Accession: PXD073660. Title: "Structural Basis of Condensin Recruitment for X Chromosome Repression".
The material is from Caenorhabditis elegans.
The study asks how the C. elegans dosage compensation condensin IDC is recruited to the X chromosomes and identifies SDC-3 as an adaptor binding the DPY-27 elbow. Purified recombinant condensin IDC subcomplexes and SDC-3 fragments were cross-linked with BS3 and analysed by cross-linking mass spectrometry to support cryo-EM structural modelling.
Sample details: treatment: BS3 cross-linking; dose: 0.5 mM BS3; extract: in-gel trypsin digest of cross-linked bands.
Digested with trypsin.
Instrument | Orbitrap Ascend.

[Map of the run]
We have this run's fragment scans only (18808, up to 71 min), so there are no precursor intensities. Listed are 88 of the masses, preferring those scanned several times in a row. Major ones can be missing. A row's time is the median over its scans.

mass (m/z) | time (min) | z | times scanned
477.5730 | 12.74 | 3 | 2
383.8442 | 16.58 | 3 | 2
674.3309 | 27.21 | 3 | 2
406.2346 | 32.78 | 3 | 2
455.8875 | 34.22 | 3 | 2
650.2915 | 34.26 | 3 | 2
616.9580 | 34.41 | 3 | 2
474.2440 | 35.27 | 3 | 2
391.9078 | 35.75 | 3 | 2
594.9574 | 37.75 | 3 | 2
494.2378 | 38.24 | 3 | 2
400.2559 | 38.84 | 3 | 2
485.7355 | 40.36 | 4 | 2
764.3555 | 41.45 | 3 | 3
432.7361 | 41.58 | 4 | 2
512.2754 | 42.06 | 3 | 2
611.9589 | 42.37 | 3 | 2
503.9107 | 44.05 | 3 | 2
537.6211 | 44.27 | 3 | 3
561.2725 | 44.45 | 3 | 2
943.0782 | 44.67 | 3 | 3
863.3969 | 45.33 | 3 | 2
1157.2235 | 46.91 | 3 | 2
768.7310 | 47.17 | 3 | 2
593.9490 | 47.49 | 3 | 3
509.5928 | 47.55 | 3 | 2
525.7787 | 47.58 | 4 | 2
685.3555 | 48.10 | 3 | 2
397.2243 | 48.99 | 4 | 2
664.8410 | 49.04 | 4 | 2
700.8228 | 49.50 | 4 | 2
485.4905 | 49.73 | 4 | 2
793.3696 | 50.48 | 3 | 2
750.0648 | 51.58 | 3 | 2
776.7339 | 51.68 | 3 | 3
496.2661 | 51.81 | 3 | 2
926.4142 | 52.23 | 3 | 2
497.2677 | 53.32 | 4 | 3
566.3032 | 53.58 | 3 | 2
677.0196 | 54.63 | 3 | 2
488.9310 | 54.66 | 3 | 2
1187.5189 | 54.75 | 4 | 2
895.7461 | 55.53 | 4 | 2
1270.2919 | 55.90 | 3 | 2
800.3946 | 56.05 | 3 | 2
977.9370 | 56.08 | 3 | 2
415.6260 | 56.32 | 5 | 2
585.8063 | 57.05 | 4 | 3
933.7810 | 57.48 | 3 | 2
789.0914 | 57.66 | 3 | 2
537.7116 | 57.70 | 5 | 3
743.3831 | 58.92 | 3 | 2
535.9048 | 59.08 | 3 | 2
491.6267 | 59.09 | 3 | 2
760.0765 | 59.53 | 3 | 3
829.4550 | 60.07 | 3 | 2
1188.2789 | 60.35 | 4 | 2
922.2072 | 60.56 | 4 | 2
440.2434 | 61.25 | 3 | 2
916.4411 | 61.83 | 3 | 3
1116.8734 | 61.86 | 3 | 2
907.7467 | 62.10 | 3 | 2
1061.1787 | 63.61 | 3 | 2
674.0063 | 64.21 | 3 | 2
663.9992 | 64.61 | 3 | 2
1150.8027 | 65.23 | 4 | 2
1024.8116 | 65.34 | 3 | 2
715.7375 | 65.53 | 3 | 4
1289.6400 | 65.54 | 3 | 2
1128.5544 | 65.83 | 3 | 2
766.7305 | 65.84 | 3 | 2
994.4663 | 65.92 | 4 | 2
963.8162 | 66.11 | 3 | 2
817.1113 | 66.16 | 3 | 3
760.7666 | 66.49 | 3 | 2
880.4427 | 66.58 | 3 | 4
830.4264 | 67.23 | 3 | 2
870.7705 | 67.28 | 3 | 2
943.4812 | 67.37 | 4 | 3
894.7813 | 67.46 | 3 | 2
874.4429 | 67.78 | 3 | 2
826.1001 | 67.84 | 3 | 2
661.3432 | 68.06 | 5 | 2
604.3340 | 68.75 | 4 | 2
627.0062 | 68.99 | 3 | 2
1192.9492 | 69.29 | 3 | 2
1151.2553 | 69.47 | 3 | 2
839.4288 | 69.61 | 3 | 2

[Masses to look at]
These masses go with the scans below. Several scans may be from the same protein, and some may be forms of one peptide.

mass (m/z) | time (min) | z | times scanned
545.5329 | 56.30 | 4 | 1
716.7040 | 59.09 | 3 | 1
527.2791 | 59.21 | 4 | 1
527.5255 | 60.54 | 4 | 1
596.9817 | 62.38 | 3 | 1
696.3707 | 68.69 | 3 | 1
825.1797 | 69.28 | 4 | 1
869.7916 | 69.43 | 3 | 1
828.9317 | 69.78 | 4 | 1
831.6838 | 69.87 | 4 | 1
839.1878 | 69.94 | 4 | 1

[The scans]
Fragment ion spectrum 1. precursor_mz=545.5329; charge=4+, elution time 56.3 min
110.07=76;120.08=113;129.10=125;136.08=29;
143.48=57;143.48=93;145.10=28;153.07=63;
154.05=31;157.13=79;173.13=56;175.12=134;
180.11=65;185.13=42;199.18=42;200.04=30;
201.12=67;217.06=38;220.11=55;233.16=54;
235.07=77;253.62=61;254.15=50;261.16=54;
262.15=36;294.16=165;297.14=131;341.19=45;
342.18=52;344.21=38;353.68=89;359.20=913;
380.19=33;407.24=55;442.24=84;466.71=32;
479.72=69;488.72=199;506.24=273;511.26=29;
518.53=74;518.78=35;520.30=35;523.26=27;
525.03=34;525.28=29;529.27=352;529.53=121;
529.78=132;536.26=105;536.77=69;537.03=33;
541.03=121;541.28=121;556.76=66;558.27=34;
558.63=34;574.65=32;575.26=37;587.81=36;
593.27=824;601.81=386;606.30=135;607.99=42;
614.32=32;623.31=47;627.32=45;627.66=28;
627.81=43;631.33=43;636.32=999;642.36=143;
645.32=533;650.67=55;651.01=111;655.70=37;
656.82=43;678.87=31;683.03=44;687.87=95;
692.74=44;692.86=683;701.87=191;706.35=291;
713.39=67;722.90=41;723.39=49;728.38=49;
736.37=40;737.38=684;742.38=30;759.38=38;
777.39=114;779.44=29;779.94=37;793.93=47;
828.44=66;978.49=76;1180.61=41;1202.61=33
Proposed peptide: [Carbamidomethyl]-VHINGC[Carbamidomethyl]HTLLSLALSM[Oxidation]PSR
Chance of being right: 0.60
Other contenders: VH[Carbamidomethyl]INGC[Carbamidomethyl]HTLLSLALSM[Oxidation]PSR [0.15]; none of these [0.25]
Protein: Condensin complex subunit dpy-26 (dpy-26, G5EGE9), if the peptide is right
Peaks accounted for (top candidate): 110.07 (Imm-H) | 129.10 (a1) | 157.13 (internal-LA-CO) | 173.13 (internal-LS-CO) | 175.12 (y1) | 180.11 (y3^2) | 185.13 (internal-LA) | 201.12 (internal-LS) | 217.06 (internal-SM[Oxidation]-H2O) | 235.07 (internal-SM[Oxidation]) | 253.62 (y4^2) | 262.15 (y2) | 294.16 (b2) | 297.14 (y5^2) | 341.19 (y3-H2O) | 342.18 (y3-NH3) | 353.68 (y6^2) | 359.20 (y3) | 380.19 (y7-H2O^2) | 407.24 (b3) | 442.24 (y4-CH4SO) | 479.72 (b8-H2O^2) | 488.72 (b8^2) | 506.24 (y4) | 529.27 (y5-CH4SO) | 529.53 (prec-CH4SO^4) | 529.78 (prec-CH4SO^4 M+1) | 536.26 (b9-H2O^2) | 541.03 (prec-H2O^4) | 541.28 (prec-NH3^4) | 558.63 (b15^3) | 575.26 (y5-H2O) | 593.27 (y5) | 601.81 (b10^2) | 636.32 (b11-H2O^2) | 642.36 (y6-CH4SO) | 645.32 (b11^2) | 692.86 (b12-H2O^2) | 701.87 (b12^2) | 706.35 (y6) | 713.39 (y7-CH4SO) | 728.38 (b13-H2O^2) | 737.38 (b13^2) | 759.38 (y7-H2O) | 777.39 (y7) | 793.93 (b14^2) | 828.44 (b15-H2O^2) | 1202.61 (b10)

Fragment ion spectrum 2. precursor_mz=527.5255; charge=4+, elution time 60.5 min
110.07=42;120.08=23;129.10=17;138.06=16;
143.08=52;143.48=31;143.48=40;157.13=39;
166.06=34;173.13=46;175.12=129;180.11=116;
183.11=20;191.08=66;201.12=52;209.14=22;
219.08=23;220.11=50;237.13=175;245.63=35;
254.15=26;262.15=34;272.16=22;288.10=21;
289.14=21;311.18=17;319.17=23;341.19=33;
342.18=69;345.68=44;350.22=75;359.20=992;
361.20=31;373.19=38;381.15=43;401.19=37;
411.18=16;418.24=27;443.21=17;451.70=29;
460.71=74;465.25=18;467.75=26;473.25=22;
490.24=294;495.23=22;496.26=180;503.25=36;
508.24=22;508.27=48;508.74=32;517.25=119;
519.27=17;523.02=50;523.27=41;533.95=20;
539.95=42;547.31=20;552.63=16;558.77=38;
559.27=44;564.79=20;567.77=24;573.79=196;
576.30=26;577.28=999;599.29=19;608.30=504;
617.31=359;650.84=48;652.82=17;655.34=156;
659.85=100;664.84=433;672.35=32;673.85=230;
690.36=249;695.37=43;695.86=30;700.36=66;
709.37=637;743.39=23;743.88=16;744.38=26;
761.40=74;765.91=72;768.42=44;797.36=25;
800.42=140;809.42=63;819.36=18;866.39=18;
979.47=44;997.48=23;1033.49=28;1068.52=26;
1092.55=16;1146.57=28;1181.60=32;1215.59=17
Proposed peptide: VHIN[Deamidated]GC[Carbamidomethyl]HTLLSLALSMPSR
Chance of being right: 0.98
Protein: Condensin complex subunit dpy-26 (dpy-26, G5EGE9)
Peaks accounted for: 110.07 (Imm-H) | 173.13 (internal-LS-CO) | 175.12 (y1) | 180.11 (y3^2) | 183.11 (internal-LS-H2O) | 191.08 (internal-SM-CO) | 201.12 (internal-LS) | 209.14 (a2) | 219.08 (internal-SM) | 237.13 (b2) | 245.63 (y4^2) | 254.15 (internal-SLA-H2O) | 262.15 (y2) | 272.16 (internal-SLA) | 289.14 (y5^2) | 341.19 (y3-H2O) | 342.18 (y3-NH3) | 345.68 (y6^2) | 350.22 (b3) | 359.20 (y3) | 451.70 (b8-H2O^2) | 460.71 (b8^2) | 465.25 (b4) | 473.25 (b13^3) | 490.24 (y4) | 508.24 (b9-H2O^2) | 517.25 (b9^2) | 523.02 (prec-H2O^4) | 523.27 (prec-NH3^4) | 539.95 (b15^3) | 559.27 (y5-H2O) | 564.79 (b10-H2O^2) | 573.79 (b10^2) | 577.28 (y5) | 608.30 (b11-H2O^2) | 617.31 (b11^2) | 664.84 (b12-H2O^2) | 672.35 (y6-H2O) | 673.85 (b12^2) | 690.36 (y6) | 700.36 (b13-H2O^2) | 709.37 (b13^2) | 743.39 (y7-H2O) | 761.40 (y7) | 765.91 (b14^2) | 800.42 (b15-H2O^2) | 809.42 (b15^2) | 819.36 (b7) | 1033.49 (b9) | 1146.57 (b10) | 1215.59 (b11-H2O)

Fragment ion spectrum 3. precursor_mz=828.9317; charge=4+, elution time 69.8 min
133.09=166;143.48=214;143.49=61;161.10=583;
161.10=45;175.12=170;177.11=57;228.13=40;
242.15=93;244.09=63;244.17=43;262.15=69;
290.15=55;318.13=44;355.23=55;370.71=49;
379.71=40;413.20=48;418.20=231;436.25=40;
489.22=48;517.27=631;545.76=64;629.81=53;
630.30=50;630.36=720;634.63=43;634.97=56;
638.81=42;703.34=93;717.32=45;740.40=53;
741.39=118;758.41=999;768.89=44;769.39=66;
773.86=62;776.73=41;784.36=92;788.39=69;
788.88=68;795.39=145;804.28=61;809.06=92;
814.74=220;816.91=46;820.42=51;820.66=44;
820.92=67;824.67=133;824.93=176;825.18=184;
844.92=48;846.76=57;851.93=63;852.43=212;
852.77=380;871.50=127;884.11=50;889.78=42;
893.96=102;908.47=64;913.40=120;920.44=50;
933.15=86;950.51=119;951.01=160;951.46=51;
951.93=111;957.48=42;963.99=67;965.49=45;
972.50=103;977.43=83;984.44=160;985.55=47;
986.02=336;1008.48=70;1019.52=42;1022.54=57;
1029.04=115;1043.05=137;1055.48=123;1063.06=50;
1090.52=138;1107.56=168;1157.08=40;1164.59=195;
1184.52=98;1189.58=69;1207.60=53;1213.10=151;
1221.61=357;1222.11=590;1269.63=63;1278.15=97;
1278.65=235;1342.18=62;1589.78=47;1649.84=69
Proposed peptide: M[Dioxidation]GETVRPSSIVSFLLHIANENNLQIVQDR
Chance of being right: 0.70
Other contenders: none of these [0.30]
Protein: Condensin complex subunit dpy-26 (dpy-26, G5EGE9), if the peptide is right
Peaks accounted for: 175.12 (y1) | 228.13 (internal-NL) | 242.15 (internal-LQ) | 244.09 (internal-NE) | 290.15 (y2) | 355.23 (internal-LQI) | 370.71 (y6-H2O^2) | 379.71 (y6^2) | 418.20 (y3) | 436.25 (y7^2) | 489.22 (b9^2) | 517.27 (y4) | 545.76 (b10^2) | 629.81 (b12-H2O^2) | 630.30 (b12-NH3^2) | 630.36 (y5) | 638.81 (b12^2) | 703.34 (b13-H2O^2) | 740.40 (y6-H2O) | 741.39 (y6-NH3) | 758.41 (y6) | 768.89 (b14^2) | 769.39 (b14^2 M+1) | 776.73 (b21^3) | 814.74 (b22^3) | 824.67 (prec-NH3^4) | 824.93 (prec-NH3^4 M+1) | 825.18 (prec-NH3^4 M+2) | 852.43 (b23^3) | 852.77 (b23^3 M+1) | 871.50 (y7) | 893.96 (b16^2) | 950.51 (b17^2) | 951.01 (b17^2 M+1) | 977.43 (b9) | 986.02 (b18^2) | 1043.05 (b19^2) | 1090.52 (b10) | 1107.56 (b20^2) | 1164.59 (b21^2) | 1189.58 (b11) | 1213.10 (b22-NH3^2) | 1221.61 (b22^2) | 1222.11 (b22^2 M+1) | 1269.63 (b23-NH3^2) | 1278.15 (b23^2) | 1278.65 (b23^2 M+1) | 1342.18 (b24^2) | 1649.84 (b15)

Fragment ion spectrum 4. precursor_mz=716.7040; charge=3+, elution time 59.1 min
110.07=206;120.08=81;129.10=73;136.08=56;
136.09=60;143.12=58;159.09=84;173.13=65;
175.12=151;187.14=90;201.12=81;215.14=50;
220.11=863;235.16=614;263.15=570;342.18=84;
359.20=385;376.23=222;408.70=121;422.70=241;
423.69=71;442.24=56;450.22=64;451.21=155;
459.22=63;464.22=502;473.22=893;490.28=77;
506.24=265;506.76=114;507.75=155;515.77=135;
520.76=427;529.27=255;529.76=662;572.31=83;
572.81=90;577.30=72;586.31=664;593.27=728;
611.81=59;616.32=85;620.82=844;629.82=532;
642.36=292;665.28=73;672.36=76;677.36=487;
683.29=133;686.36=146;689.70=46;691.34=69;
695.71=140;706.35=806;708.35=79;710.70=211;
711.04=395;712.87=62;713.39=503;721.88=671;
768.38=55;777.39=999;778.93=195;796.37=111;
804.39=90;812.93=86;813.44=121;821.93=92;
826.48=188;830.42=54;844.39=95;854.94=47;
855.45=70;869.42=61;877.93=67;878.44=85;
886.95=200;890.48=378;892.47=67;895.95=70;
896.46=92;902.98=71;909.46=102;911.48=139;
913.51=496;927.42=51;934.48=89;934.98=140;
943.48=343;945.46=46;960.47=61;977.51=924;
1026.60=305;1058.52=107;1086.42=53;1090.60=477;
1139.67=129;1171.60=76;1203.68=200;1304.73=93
Proposed peptide: [Delta:H(2)C(2)]-VHINGC[Carbamidomethyl]HTLLSLALSM[Oxidation]PSR
Chance of being right: 0.85
Other contenders: none of these [0.15]
Protein: Condensin complex subunit dpy-26 (dpy-26, G5EGE9)
Peaks accounted for: 110.07 (Imm-H) | 173.13 (internal-LS-CO) | 175.12 (y1) | 187.14 (internal-TL-CO) | 201.12 (internal-LS) | 215.14 (internal-TL) | 235.16 (a2) | 263.15 (b2) | 342.18 (y3-NH3) | 359.20 (y3) | 376.23 (b3) | 422.70 (b7^2) | 442.24 (y4-CH4SO) | 464.22 (b8-H2O^2) | 473.22 (b8^2) | 490.28 (b4) | 506.24 (y4) | 520.76 (b9-H2O^2) | 529.27 (y5-CH4SO) | 529.76 (b9^2) | 577.30 (b10-H2O^2) | 586.31 (b10^2) | 593.27 (y5) | 620.82 (b11-H2O^2) | 629.82 (b11^2) | 642.36 (y6-CH4SO) | 677.36 (b12-H2O^2) | 686.36 (b12^2) | 706.35 (y6) | 710.70 (prec-H2O^3) | 711.04 (prec-NH3^3) | 712.87 (b13-H2O^2) | 713.39 (y7-CH4SO) | 721.88 (b13^2) | 777.39 (y7) | 812.93 (b15-H2O^2) | 821.93 (b15^2) | 826.48 (y8-CH4SO) | 844.39 (b7) | 854.94 (y16-CH4SO^2) | 855.45 (y16-CH4SO^2 M+1) | 877.93 (y16-H2O^2) | 878.44 (y16-H2O^2 M+1) | 886.95 (y16^2) | 890.48 (y8) | 911.48 (y17-CH4SO^2) | 913.51 (y9-CH4SO) | 927.42 (b8-H2O) | 934.48 (y17-H2O^2) | 934.98 (b17-H2O^2) | 943.48 (y17^2) | 960.47 (y9-NH3) | 977.51 (y9) | 1026.60 (y10-CH4SO) | 1058.52 (b9) | 1090.60 (y10) | 1139.67 (y11-CH4SO) | 1171.60 (b10) | 1203.68 (y11) | 1304.73 (y12)

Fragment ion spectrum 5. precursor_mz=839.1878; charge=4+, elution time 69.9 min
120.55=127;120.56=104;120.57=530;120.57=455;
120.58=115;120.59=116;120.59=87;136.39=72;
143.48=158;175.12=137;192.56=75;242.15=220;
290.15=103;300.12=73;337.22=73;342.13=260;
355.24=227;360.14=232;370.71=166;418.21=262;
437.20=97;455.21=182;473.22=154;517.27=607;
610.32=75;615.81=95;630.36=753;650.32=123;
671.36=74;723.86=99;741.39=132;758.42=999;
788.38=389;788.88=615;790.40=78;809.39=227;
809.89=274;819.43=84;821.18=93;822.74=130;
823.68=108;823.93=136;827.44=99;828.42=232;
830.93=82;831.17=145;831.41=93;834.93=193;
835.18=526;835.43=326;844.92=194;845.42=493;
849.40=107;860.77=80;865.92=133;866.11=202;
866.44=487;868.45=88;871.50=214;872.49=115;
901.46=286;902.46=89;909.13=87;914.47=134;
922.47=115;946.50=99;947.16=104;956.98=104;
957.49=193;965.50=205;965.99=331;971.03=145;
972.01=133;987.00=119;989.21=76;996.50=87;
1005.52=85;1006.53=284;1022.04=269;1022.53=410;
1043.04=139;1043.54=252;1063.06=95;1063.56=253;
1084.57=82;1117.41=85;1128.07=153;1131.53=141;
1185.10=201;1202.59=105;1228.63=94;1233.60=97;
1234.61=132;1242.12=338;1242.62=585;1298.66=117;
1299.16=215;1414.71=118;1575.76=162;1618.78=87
Proposed peptide: [Carbamidomethyl]-M[Oxidation]GETVRPSSIVSFLLHIANENNLQIVQDR
Chance of being right: 0.35
Other contenders: M[Oxidation]GE[Carbamidomethyl]TVRPSSIVSFLLHIANENNLQIVQDR [0.20]; none of these [0.45]
Protein: Condensin complex subunit dpy-26 (dpy-26, G5EGE9), if the peptide is right
Peaks accounted for (top candidate): 175.12 (y1) | 290.15 (y2) | 355.24 (internal-LQI) | 370.71 (y6-H2O^2) | 418.21 (y3) | 517.27 (y4) | 615.81 (b11^2) | 630.36 (y5) | 650.32 (b12-H2O^2) | 671.36 (b18^3) | 723.86 (b13-H2O^2) | 741.39 (y6-NH3) | 758.42 (y6) | 790.40 (b21^3) | 828.42 (b22^3) | 834.93 (prec-NH3^4) | 835.18 (prec-NH3^4 M+1) | 835.43 (prec-NH3^4 M+2) | 866.11 (b23^3) | 866.44 (b23^3 M+1) | 871.50 (y7) | 914.47 (b16^2) | 946.50 (b25^3) | 1006.53 (b18^2) | 1063.56 (b19^2) | 1128.07 (b20^2) | 1131.53 (b10) | 1185.10 (b21^2) | 1228.63 (y10) | 1233.60 (b22-NH3^2) | 1242.12 (b22^2) | 1242.62 (b22^2 M+1) | 1298.66 (b23^2) | 1299.16 (b23^2 M+1)

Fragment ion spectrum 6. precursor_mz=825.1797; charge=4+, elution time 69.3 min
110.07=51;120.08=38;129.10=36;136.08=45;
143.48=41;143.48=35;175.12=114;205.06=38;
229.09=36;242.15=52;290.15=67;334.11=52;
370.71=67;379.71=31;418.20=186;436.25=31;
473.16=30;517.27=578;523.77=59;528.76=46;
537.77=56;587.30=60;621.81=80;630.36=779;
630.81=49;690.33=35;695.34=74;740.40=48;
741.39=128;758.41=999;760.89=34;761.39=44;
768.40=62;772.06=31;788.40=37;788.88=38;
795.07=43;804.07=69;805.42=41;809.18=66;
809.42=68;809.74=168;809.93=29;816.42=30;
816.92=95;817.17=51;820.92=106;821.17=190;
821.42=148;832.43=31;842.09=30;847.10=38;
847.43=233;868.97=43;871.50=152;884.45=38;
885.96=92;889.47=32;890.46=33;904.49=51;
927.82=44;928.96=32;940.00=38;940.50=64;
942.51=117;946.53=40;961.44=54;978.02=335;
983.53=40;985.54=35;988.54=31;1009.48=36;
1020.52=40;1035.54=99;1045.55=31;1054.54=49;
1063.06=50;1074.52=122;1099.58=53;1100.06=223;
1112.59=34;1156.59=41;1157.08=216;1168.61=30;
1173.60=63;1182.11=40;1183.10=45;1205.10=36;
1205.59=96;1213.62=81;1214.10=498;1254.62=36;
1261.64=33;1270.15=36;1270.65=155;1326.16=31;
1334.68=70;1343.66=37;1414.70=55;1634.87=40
Proposed peptide: M[Oxidation]GETVRPSSIVSFLLHIAN[Deamidated]ENNLQIVQDR
Chance of being right: 0.98
Protein: Condensin complex subunit dpy-26 (dpy-26, G5EGE9)
Peaks accounted for: 110.07 (Imm-H) | 120.08 (Imm-F) | 175.12 (y1) | 205.06 (b2) | 229.09 (internal-NN) | 242.15 (internal-LQ) | 290.15 (y2) | 334.11 (b3) | 370.71 (y6-H2O^2) | 379.71 (y6^2) | 418.20 (y3) | 436.25 (y7^2) | 473.16 (internal-N[Deamidated]ENN) | 517.27 (y4) | 528.76 (b10-H2O^2) | 537.77 (b10^2) | 587.30 (b11^2) | 621.81 (b12-H2O^2) | 630.36 (y5) | 630.81 (b12^2) | 690.33 (b6) | 695.34 (b13-H2O^2) | 740.40 (y6-H2O) | 741.39 (y6-NH3) | 758.41 (y6) | 760.89 (b14^2) | 761.39 (b14^2 M+1) | 809.18 (prec-CH4SO^4) | 809.74 (b22^3) | 820.92 (prec-NH3^4) | 821.17 (prec-NH3^4 M+1) | 821.42 (prec-NH3^4 M+2) | 847.43 (b23^3) | 871.50 (y7) | 885.96 (b16^2) | 889.47 (y15^2) | 927.82 (b25^3) | 942.51 (b17^2) | 961.44 (b9) | 978.02 (b18^2) | 985.54 (y8) | 1035.54 (b19^2) | 1054.54 (y18-NH3^2) | 1063.06 (y18^2) | 1074.52 (b10) | 1099.58 (y9) | 1100.06 (b20^2) | 1112.59 (y19^2) | 1157.08 (b21^2) | 1173.60 (b11) | 1205.10 (b22-H2O^2) | 1205.59 (b22-NH3^2) | 1214.10 (b22^2) | 1261.64 (b23-H2O^2) | 1270.65 (b23^2) | 1326.16 (b24-NH3^2) | 1334.68 (b24^2) | 1343.66 (y11) | 1414.70 (y12)

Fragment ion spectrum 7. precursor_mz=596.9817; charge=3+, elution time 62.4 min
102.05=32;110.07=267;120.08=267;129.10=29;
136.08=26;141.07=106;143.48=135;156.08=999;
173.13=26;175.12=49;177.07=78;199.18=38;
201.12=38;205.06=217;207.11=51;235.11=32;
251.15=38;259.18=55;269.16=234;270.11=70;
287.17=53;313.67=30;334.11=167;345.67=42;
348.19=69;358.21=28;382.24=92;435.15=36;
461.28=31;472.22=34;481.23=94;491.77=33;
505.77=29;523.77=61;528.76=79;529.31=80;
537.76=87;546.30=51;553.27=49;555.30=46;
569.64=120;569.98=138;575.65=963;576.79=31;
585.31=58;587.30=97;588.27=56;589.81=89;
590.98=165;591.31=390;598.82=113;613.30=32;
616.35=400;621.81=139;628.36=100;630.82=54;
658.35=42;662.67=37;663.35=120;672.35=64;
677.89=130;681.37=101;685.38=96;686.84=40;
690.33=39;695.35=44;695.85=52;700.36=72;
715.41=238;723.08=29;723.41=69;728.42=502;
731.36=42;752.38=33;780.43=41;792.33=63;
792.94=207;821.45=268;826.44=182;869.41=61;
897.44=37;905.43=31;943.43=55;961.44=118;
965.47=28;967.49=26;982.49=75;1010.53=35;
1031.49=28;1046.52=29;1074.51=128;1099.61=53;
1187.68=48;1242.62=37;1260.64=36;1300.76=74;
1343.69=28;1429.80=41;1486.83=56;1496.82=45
Relative to scan 6, the neutral mass is about 1508.77 Da lighter. Recurring here: scan 6's b2, b3, b6, b9, b10, b10^2, b11^2 and b12^2. Shifted by that mass, divided by the ion's charge: scan 6's y19^2 to 358.21 (y6^2 here).
Proposed peptide: M[Oxidation]GETVRPSSIVSFLLH
Chance of being right: 0.99
Protein: Condensin complex subunit dpy-26 (dpy-26, G5EGE9)
Peaks accounted for: 102.05 (Imm-E) | 110.07 (Imm-H) | 120.08 (Imm-F) | 141.07 (b2-CH4SO) | 156.08 (y1) | 173.13 (internal-TV-CO) | 177.07 (a2) | 201.12 (internal-TV) | 205.06 (b2) | 207.11 (internal-SF-CO) | 235.11 (internal-SF) | 251.15 (y2-H2O) | 269.16 (y2) | 270.11 (b3-CH4SO) | 334.11 (b3) | 345.67 (b6^2) | 348.19 (internal-SFL) | 358.21 (y6^2) | 382.24 (y3) | 435.15 (b4) | 461.28 (internal-SFLL) | 472.22 (b9-H2O^2) | 481.23 (b9^2) | 528.76 (b10-H2O^2) | 529.31 (y4) | 537.76 (b10^2) | 575.65 (prec-CH4SO^3) | 587.30 (b11^2) | 590.98 (prec-H2O^3) | 591.31 (prec-NH3^3) | 616.35 (y5) | 621.81 (b12-H2O^2) | 628.36 (y11^2) | 630.82 (b12^2) | 677.89 (y12^2) | 690.33 (b6) | 695.35 (b13-H2O^2) | 695.85 (b13-H2O^2 M+1) | 715.41 (y6) | 728.42 (y13^2) | 752.38 (b14-NH3^2) | 792.94 (y14^2) | 821.45 (y15^2) | 897.44 (b9-CH4SO) | 943.43 (b9-H2O) | 961.44 (b9) | 1010.53 (b10-CH4SO) | 1074.51 (b10) | 1099.61 (y10) | 1242.62 (b12-H2O) | 1343.69 (b13-CH4SO)

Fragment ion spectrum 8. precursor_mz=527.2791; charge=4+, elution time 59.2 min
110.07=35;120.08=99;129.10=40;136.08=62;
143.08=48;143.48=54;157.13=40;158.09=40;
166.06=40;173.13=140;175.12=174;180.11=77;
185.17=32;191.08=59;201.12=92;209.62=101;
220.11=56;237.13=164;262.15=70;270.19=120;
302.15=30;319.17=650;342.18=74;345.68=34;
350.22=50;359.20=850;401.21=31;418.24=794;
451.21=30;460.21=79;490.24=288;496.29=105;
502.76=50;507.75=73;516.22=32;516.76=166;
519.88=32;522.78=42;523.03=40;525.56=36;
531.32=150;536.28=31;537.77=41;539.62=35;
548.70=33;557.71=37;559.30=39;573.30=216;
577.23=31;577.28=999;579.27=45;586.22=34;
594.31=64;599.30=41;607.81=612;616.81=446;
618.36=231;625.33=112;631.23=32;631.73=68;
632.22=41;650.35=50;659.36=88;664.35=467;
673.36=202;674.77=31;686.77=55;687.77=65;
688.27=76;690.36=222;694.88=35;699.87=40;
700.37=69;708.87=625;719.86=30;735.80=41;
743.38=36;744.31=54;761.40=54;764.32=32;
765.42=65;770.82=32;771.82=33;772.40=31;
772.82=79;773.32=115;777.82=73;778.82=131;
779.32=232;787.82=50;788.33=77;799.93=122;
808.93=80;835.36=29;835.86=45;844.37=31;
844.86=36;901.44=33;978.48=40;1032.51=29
Compared with scan 2, the neutral mass is about 0.99 Da lighter. Shared peaks include that scan's y2, y3, y3^2, y4, y5, y6, y6^2 and y7. Shifted by that mass, divided by the ion's charge: that scan's b8^2 to 460.21, b9 to 1032.51, b9^2 to 516.76, b10^2 to 573.30, b11^2 to 616.81.
Proposed peptide: VHINGC[Carbamidomethyl]HTLLSLALSMPSR
Chance of being right: 0.99
Protein: Condensin complex subunit dpy-26 (dpy-26, G5EGE9)
Peaks accounted for: 110.07 (Imm-H) | 158.09 (y1-NH3) | 173.13 (internal-LS-CO) | 175.12 (y1) | 180.11 (y3^2) | 201.12 (internal-LS) | 237.13 (b2) | 262.15 (y2) | 342.18 (y3-NH3) | 345.68 (y6^2) | 350.22 (b3) | 359.20 (y3) | 451.21 (b8-H2O^2) | 460.21 (b8^2) | 490.24 (y4) | 507.75 (b9-H2O^2) | 516.76 (b9^2) | 522.78 (prec-H2O^4) | 523.03 (prec-H2O^4 M+1) | 539.62 (b15^3) | 573.30 (b10^2) | 577.28 (y5) | 607.81 (b11-H2O^2) | 616.81 (b11^2) | 664.35 (b12-H2O^2) | 673.36 (b12^2) | 690.36 (y6) | 699.87 (b13-H2O^2) | 700.37 (b13-H2O^2 M+1) | 708.87 (b13^2) | 743.38 (y7-H2O) | 761.40 (y7) | 765.42 (b14^2) | 799.93 (b15-H2O^2) | 808.93 (b15^2) | 1032.51 (b9)

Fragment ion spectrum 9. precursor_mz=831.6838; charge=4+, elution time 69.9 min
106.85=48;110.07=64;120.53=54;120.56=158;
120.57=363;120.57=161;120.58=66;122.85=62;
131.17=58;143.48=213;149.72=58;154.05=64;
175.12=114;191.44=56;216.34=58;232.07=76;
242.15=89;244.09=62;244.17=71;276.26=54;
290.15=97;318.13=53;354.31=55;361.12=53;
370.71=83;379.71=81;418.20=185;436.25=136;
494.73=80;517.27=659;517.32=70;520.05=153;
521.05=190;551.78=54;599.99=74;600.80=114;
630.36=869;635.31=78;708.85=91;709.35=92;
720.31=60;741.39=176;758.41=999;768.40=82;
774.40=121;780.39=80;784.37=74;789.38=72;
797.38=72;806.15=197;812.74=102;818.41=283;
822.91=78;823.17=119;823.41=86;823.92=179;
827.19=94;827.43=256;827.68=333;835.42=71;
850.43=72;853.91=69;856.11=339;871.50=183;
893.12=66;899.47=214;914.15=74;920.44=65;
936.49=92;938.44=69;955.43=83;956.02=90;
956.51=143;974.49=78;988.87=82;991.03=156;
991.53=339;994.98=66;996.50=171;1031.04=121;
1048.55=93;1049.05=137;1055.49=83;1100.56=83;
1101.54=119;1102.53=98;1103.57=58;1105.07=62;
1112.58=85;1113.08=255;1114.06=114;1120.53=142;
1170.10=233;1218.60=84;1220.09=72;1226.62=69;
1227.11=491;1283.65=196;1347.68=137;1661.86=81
Compared with scan 6, the neutral mass is about 26.02 Da heavier. The peaks in common include scan 6's y2, y3, y4, y5, y6, y6^2, y7 and y7^2. Shifted by that mass, divided by the ion's charge: that scan's b19^2 to 1048.55, b20^2 to 1113.08, b21^2 to 1170.10, b22^2 to 1227.11, b22^3 to 818.41.
Proposed peptide: [Carbamyl]-MGETVRPSSIVSFLLHIANENNLQIVQDR
Chance of being right: 0.75
Other contenders: none of these [0.25]
Protein: Condensin complex subunit dpy-26 (dpy-26, G5EGE9), if the peptide is right
Peaks accounted for: 110.07 (Imm-H) | 175.12 (y1) | 232.07 (b2) | 242.15 (internal-LQ) | 244.09 (internal-NE) | 290.15 (y2) | 361.12 (b3) | 370.71 (y6-H2O^2) | 379.71 (y6^2) | 418.20 (y3) | 436.25 (y7^2) | 494.73 (b9^2) | 517.27 (y4) | 599.99 (b16^3) | 600.80 (b11^2) | 630.36 (y5) | 635.31 (b12-H2O^2) | 708.85 (b13-H2O^2) | 709.35 (b13-NH3^2) | 741.39 (y6-NH3) | 758.41 (y6) | 774.40 (b14^2) | 780.39 (b21^3) | 818.41 (b22^3) | 823.41 (y14-H2O^2) | 823.92 (y14-NH3^2) | 827.19 (prec-H2O^4) | 827.43 (prec-NH3^4) | 827.68 (prec-NH3^4 M+1) | 856.11 (b23^3) | 871.50 (y7) | 899.47 (b16^2) | 936.49 (b25^3) | 956.02 (b17^2) | 956.51 (b17^2 M+1) | 991.53 (b18^2) | 1048.55 (b19^2) | 1049.05 (b19^2 M+1) | 1101.54 (b10) | 1103.57 (y19-NH3^2) | 1113.08 (b20^2) | 1170.10 (b21^2) | 1218.60 (b22-NH3^2) | 1227.11 (b22^2) | 1283.65 (b23^2) | 1347.68 (b24^2)

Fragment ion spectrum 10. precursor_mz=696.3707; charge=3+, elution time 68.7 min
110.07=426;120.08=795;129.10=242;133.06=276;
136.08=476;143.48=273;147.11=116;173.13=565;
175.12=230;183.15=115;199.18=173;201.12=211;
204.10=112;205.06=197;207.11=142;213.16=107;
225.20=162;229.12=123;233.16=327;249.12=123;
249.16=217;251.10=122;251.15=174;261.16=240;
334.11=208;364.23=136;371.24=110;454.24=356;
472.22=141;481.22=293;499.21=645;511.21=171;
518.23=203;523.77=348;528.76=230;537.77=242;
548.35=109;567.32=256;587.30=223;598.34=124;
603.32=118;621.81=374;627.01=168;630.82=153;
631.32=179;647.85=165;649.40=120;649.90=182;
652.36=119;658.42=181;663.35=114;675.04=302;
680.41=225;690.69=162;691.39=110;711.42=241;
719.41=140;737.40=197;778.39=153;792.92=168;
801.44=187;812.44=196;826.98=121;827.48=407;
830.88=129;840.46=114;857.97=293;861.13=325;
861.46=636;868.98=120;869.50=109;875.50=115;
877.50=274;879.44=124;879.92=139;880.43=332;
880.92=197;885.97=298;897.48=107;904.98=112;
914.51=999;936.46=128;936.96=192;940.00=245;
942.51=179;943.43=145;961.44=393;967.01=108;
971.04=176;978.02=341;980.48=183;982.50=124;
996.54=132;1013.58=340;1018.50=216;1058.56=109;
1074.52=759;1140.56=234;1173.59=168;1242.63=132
Against scan 7, this peptide measures about 298.17 Da heavier. Recurring here: scan 7's b2, b3, b9, b9^2, b10, b10^2, b11^2 and b12^2. Moved by the same mass: that scan's y1 to 454.24 (y4 here), y2 to 567.32 (y5 here), y3 to 680.41 (y6 here), y4 to 827.48 (y7 here), y5 to 914.51 (y8 here).
Proposed peptide: M[Oxidation]GETVRPSSIVSFLLHIAN
Chance of being right: 0.99
Protein: Condensin complex subunit dpy-26 (dpy-26, G5EGE9)
Peaks accounted for: 110.07 (Imm-H) | 120.08 (Imm-F) | 133.06 (y1) | 173.13 (internal-TV-CO) | 201.12 (internal-TV) | 204.10 (y2) | 205.06 (b2) | 213.16 (internal-IV) | 233.16 (internal-FL-CO) | 251.15 (internal-LH) | 261.16 (internal-FL) | 334.11 (b3) | 364.23 (internal-LLH) | 454.24 (y4) | 472.22 (b9-H2O^2) | 481.22 (b9^2) | 528.76 (b10-H2O^2) | 537.77 (b10^2) | 567.32 (y5) | 587.30 (b11^2) | 621.81 (b12-H2O^2) | 630.82 (b12^2) | 631.32 (b12^2 M+1) | 675.04 (prec-CH4SO^3) | 680.41 (y6) | 690.69 (prec-NH3^3) | 826.98 (y15^2) | 827.48 (y7) | 868.98 (y16-NH3^2) | 877.50 (y16^2) | 885.97 (b16^2) | 897.48 (y8-NH3) | 914.51 (y8) | 942.51 (b17^2) | 943.43 (b9-H2O) | 961.44 (b9) | 978.02 (b18^2) | 996.54 (y9-NH3) | 1013.58 (y9) | 1074.52 (b10) | 1173.59 (b11) | 1242.63 (b12-H2O)

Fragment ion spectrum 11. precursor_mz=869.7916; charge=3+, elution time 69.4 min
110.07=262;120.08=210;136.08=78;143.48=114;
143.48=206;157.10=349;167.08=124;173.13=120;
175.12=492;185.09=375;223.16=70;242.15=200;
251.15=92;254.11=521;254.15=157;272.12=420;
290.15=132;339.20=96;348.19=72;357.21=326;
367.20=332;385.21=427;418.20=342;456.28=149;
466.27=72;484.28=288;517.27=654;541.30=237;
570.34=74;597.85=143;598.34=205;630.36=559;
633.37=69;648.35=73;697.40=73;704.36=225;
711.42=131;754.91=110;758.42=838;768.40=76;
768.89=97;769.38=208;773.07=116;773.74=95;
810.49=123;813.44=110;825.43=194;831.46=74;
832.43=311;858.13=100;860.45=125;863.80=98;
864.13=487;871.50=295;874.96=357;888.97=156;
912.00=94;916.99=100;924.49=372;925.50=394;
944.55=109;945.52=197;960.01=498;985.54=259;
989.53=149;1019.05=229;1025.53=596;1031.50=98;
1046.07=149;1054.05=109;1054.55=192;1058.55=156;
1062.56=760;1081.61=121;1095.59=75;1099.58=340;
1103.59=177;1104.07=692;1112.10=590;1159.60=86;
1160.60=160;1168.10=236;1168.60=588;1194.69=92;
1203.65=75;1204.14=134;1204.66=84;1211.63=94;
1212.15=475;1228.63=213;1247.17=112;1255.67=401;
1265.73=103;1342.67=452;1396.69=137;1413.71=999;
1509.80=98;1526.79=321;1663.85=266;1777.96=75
Against scan 6, the neutral mass is about 690.34 Da lighter. The peaks in common include scan 6's y2, y3, y4, y5, y6, y7, y8 and y9. Moved by the same mass, divided by the ion's charge: scan 6's b23^2 to 925.50 (b17^2 here), b24^2 to 989.53 (b18^2 here).
Proposed peptide: PSSIVSFLLHIANENNLQIVQDR
Chance of being right: 0.90
Protein: Condensin complex subunit dpy-26 (dpy-26, G5EGE9)
Peaks accounted for: 110.07 (Imm-H) | 120.08 (Imm-F) | 157.10 (a2) | 167.08 (b2-H2O) | 175.12 (y1) | 185.09 (b2) | 223.16 (internal-LH-CO) | 242.15 (internal-LQ) | 251.15 (internal-LH) | 254.11 (b3-H2O) | 272.12 (b3) | 290.15 (y2) | 348.19 (internal-SFL) | 357.21 (a4) | 367.20 (b4-H2O) | 385.21 (b4) | 418.20 (y3) | 456.28 (a5) | 466.27 (b5-H2O) | 484.28 (b5) | 517.27 (y4) | 541.30 (b10^2) | 597.85 (b11^2) | 630.36 (y5) | 633.37 (b12^2) | 754.91 (b14^2) | 758.42 (y6) | 831.46 (b8) | 832.43 (y14^2) | 863.80 (prec-H2O^3) | 864.13 (prec-NH3^3) | 871.50 (y7) | 888.97 (y15^2) | 916.99 (b17-NH3^2) | 925.50 (b17^2) | 944.55 (b9) | 985.54 (y8) | 989.53 (b18^2) | 1019.05 (y17^2) | 1046.07 (b19^2) | 1054.05 (y18-NH3^2) | 1054.55 (y18-NH3^2 M+1) | 1062.56 (y18^2) | 1081.61 (b10) | 1099.58 (y9) | 1103.59 (y19-NH3^2) | 1112.10 (y19^2) | 1194.69 (b11) | 1203.65 (y21-NH3^2) | 1204.14 (y21-NH3^2 M+1) | 1212.15 (y21^2) | 1228.63 (y10) | 1247.17 (y22-NH3^2) | 1255.67 (y22^2) | 1265.73 (b12) | 1342.67 (y11) | 1396.69 (y12-NH3) | 1413.71 (y12) | 1526.79 (y13) | 1663.85 (y14)

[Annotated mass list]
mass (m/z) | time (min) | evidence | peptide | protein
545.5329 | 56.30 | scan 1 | [Carbamidomethyl]-VHINGC[Carbamidomethyl]HTLLSLALSM[Oxidation]PSR (uncertain) | dpy-26, if the peptide is right
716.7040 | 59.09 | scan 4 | [Delta:H(2)C(2)]-VHINGC[Carbamidomethyl]HTLLSLALSM[Oxidation]PSR | dpy-26
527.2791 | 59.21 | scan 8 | VHINGC[Carbamidomethyl]HTLLSLALSMPSR | dpy-26
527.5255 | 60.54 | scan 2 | VHIN[Deamidated]GC[Carbamidomethyl]HTLLSLALSMPSR | dpy-26
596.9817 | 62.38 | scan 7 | M[Oxidation]GETVRPSSIVSFLLH | dpy-26
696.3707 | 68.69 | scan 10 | M[Oxidation]GETVRPSSIVSFLLHIAN | dpy-26
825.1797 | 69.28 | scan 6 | M[Oxidation]GETVRPSSIVSFLLHIAN[Deamidated]ENNLQIVQDR | dpy-26
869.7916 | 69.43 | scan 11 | PSSIVSFLLHIANENNLQIVQDR | dpy-26
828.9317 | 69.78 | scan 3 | M[Dioxidation]GETVRPSSIVSFLLHIANENNLQIVQDR (uncertain) | dpy-26, if the peptide is right
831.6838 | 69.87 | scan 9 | [Carbamyl]-MGETVRPSSIVSFLLHIANENNLQIVQDR (uncertain) | dpy-26, if the peptide is right
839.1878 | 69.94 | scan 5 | [Carbamidomethyl]-M[Oxidation]GETVRPSSIVSFLLHIANENNLQIVQDR (only a guess) | dpy-26, if the peptide is right

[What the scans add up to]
- Scans 2, 4, 6, 7, 8, 10 and 11: 5 peptides of Condensin complex subunit dpy-26 (dpy-26, G5EGE9). These scans cover residues 1124-1171 of its 1263 residues. Scans 1, 3, 5 and 9 may belong here too.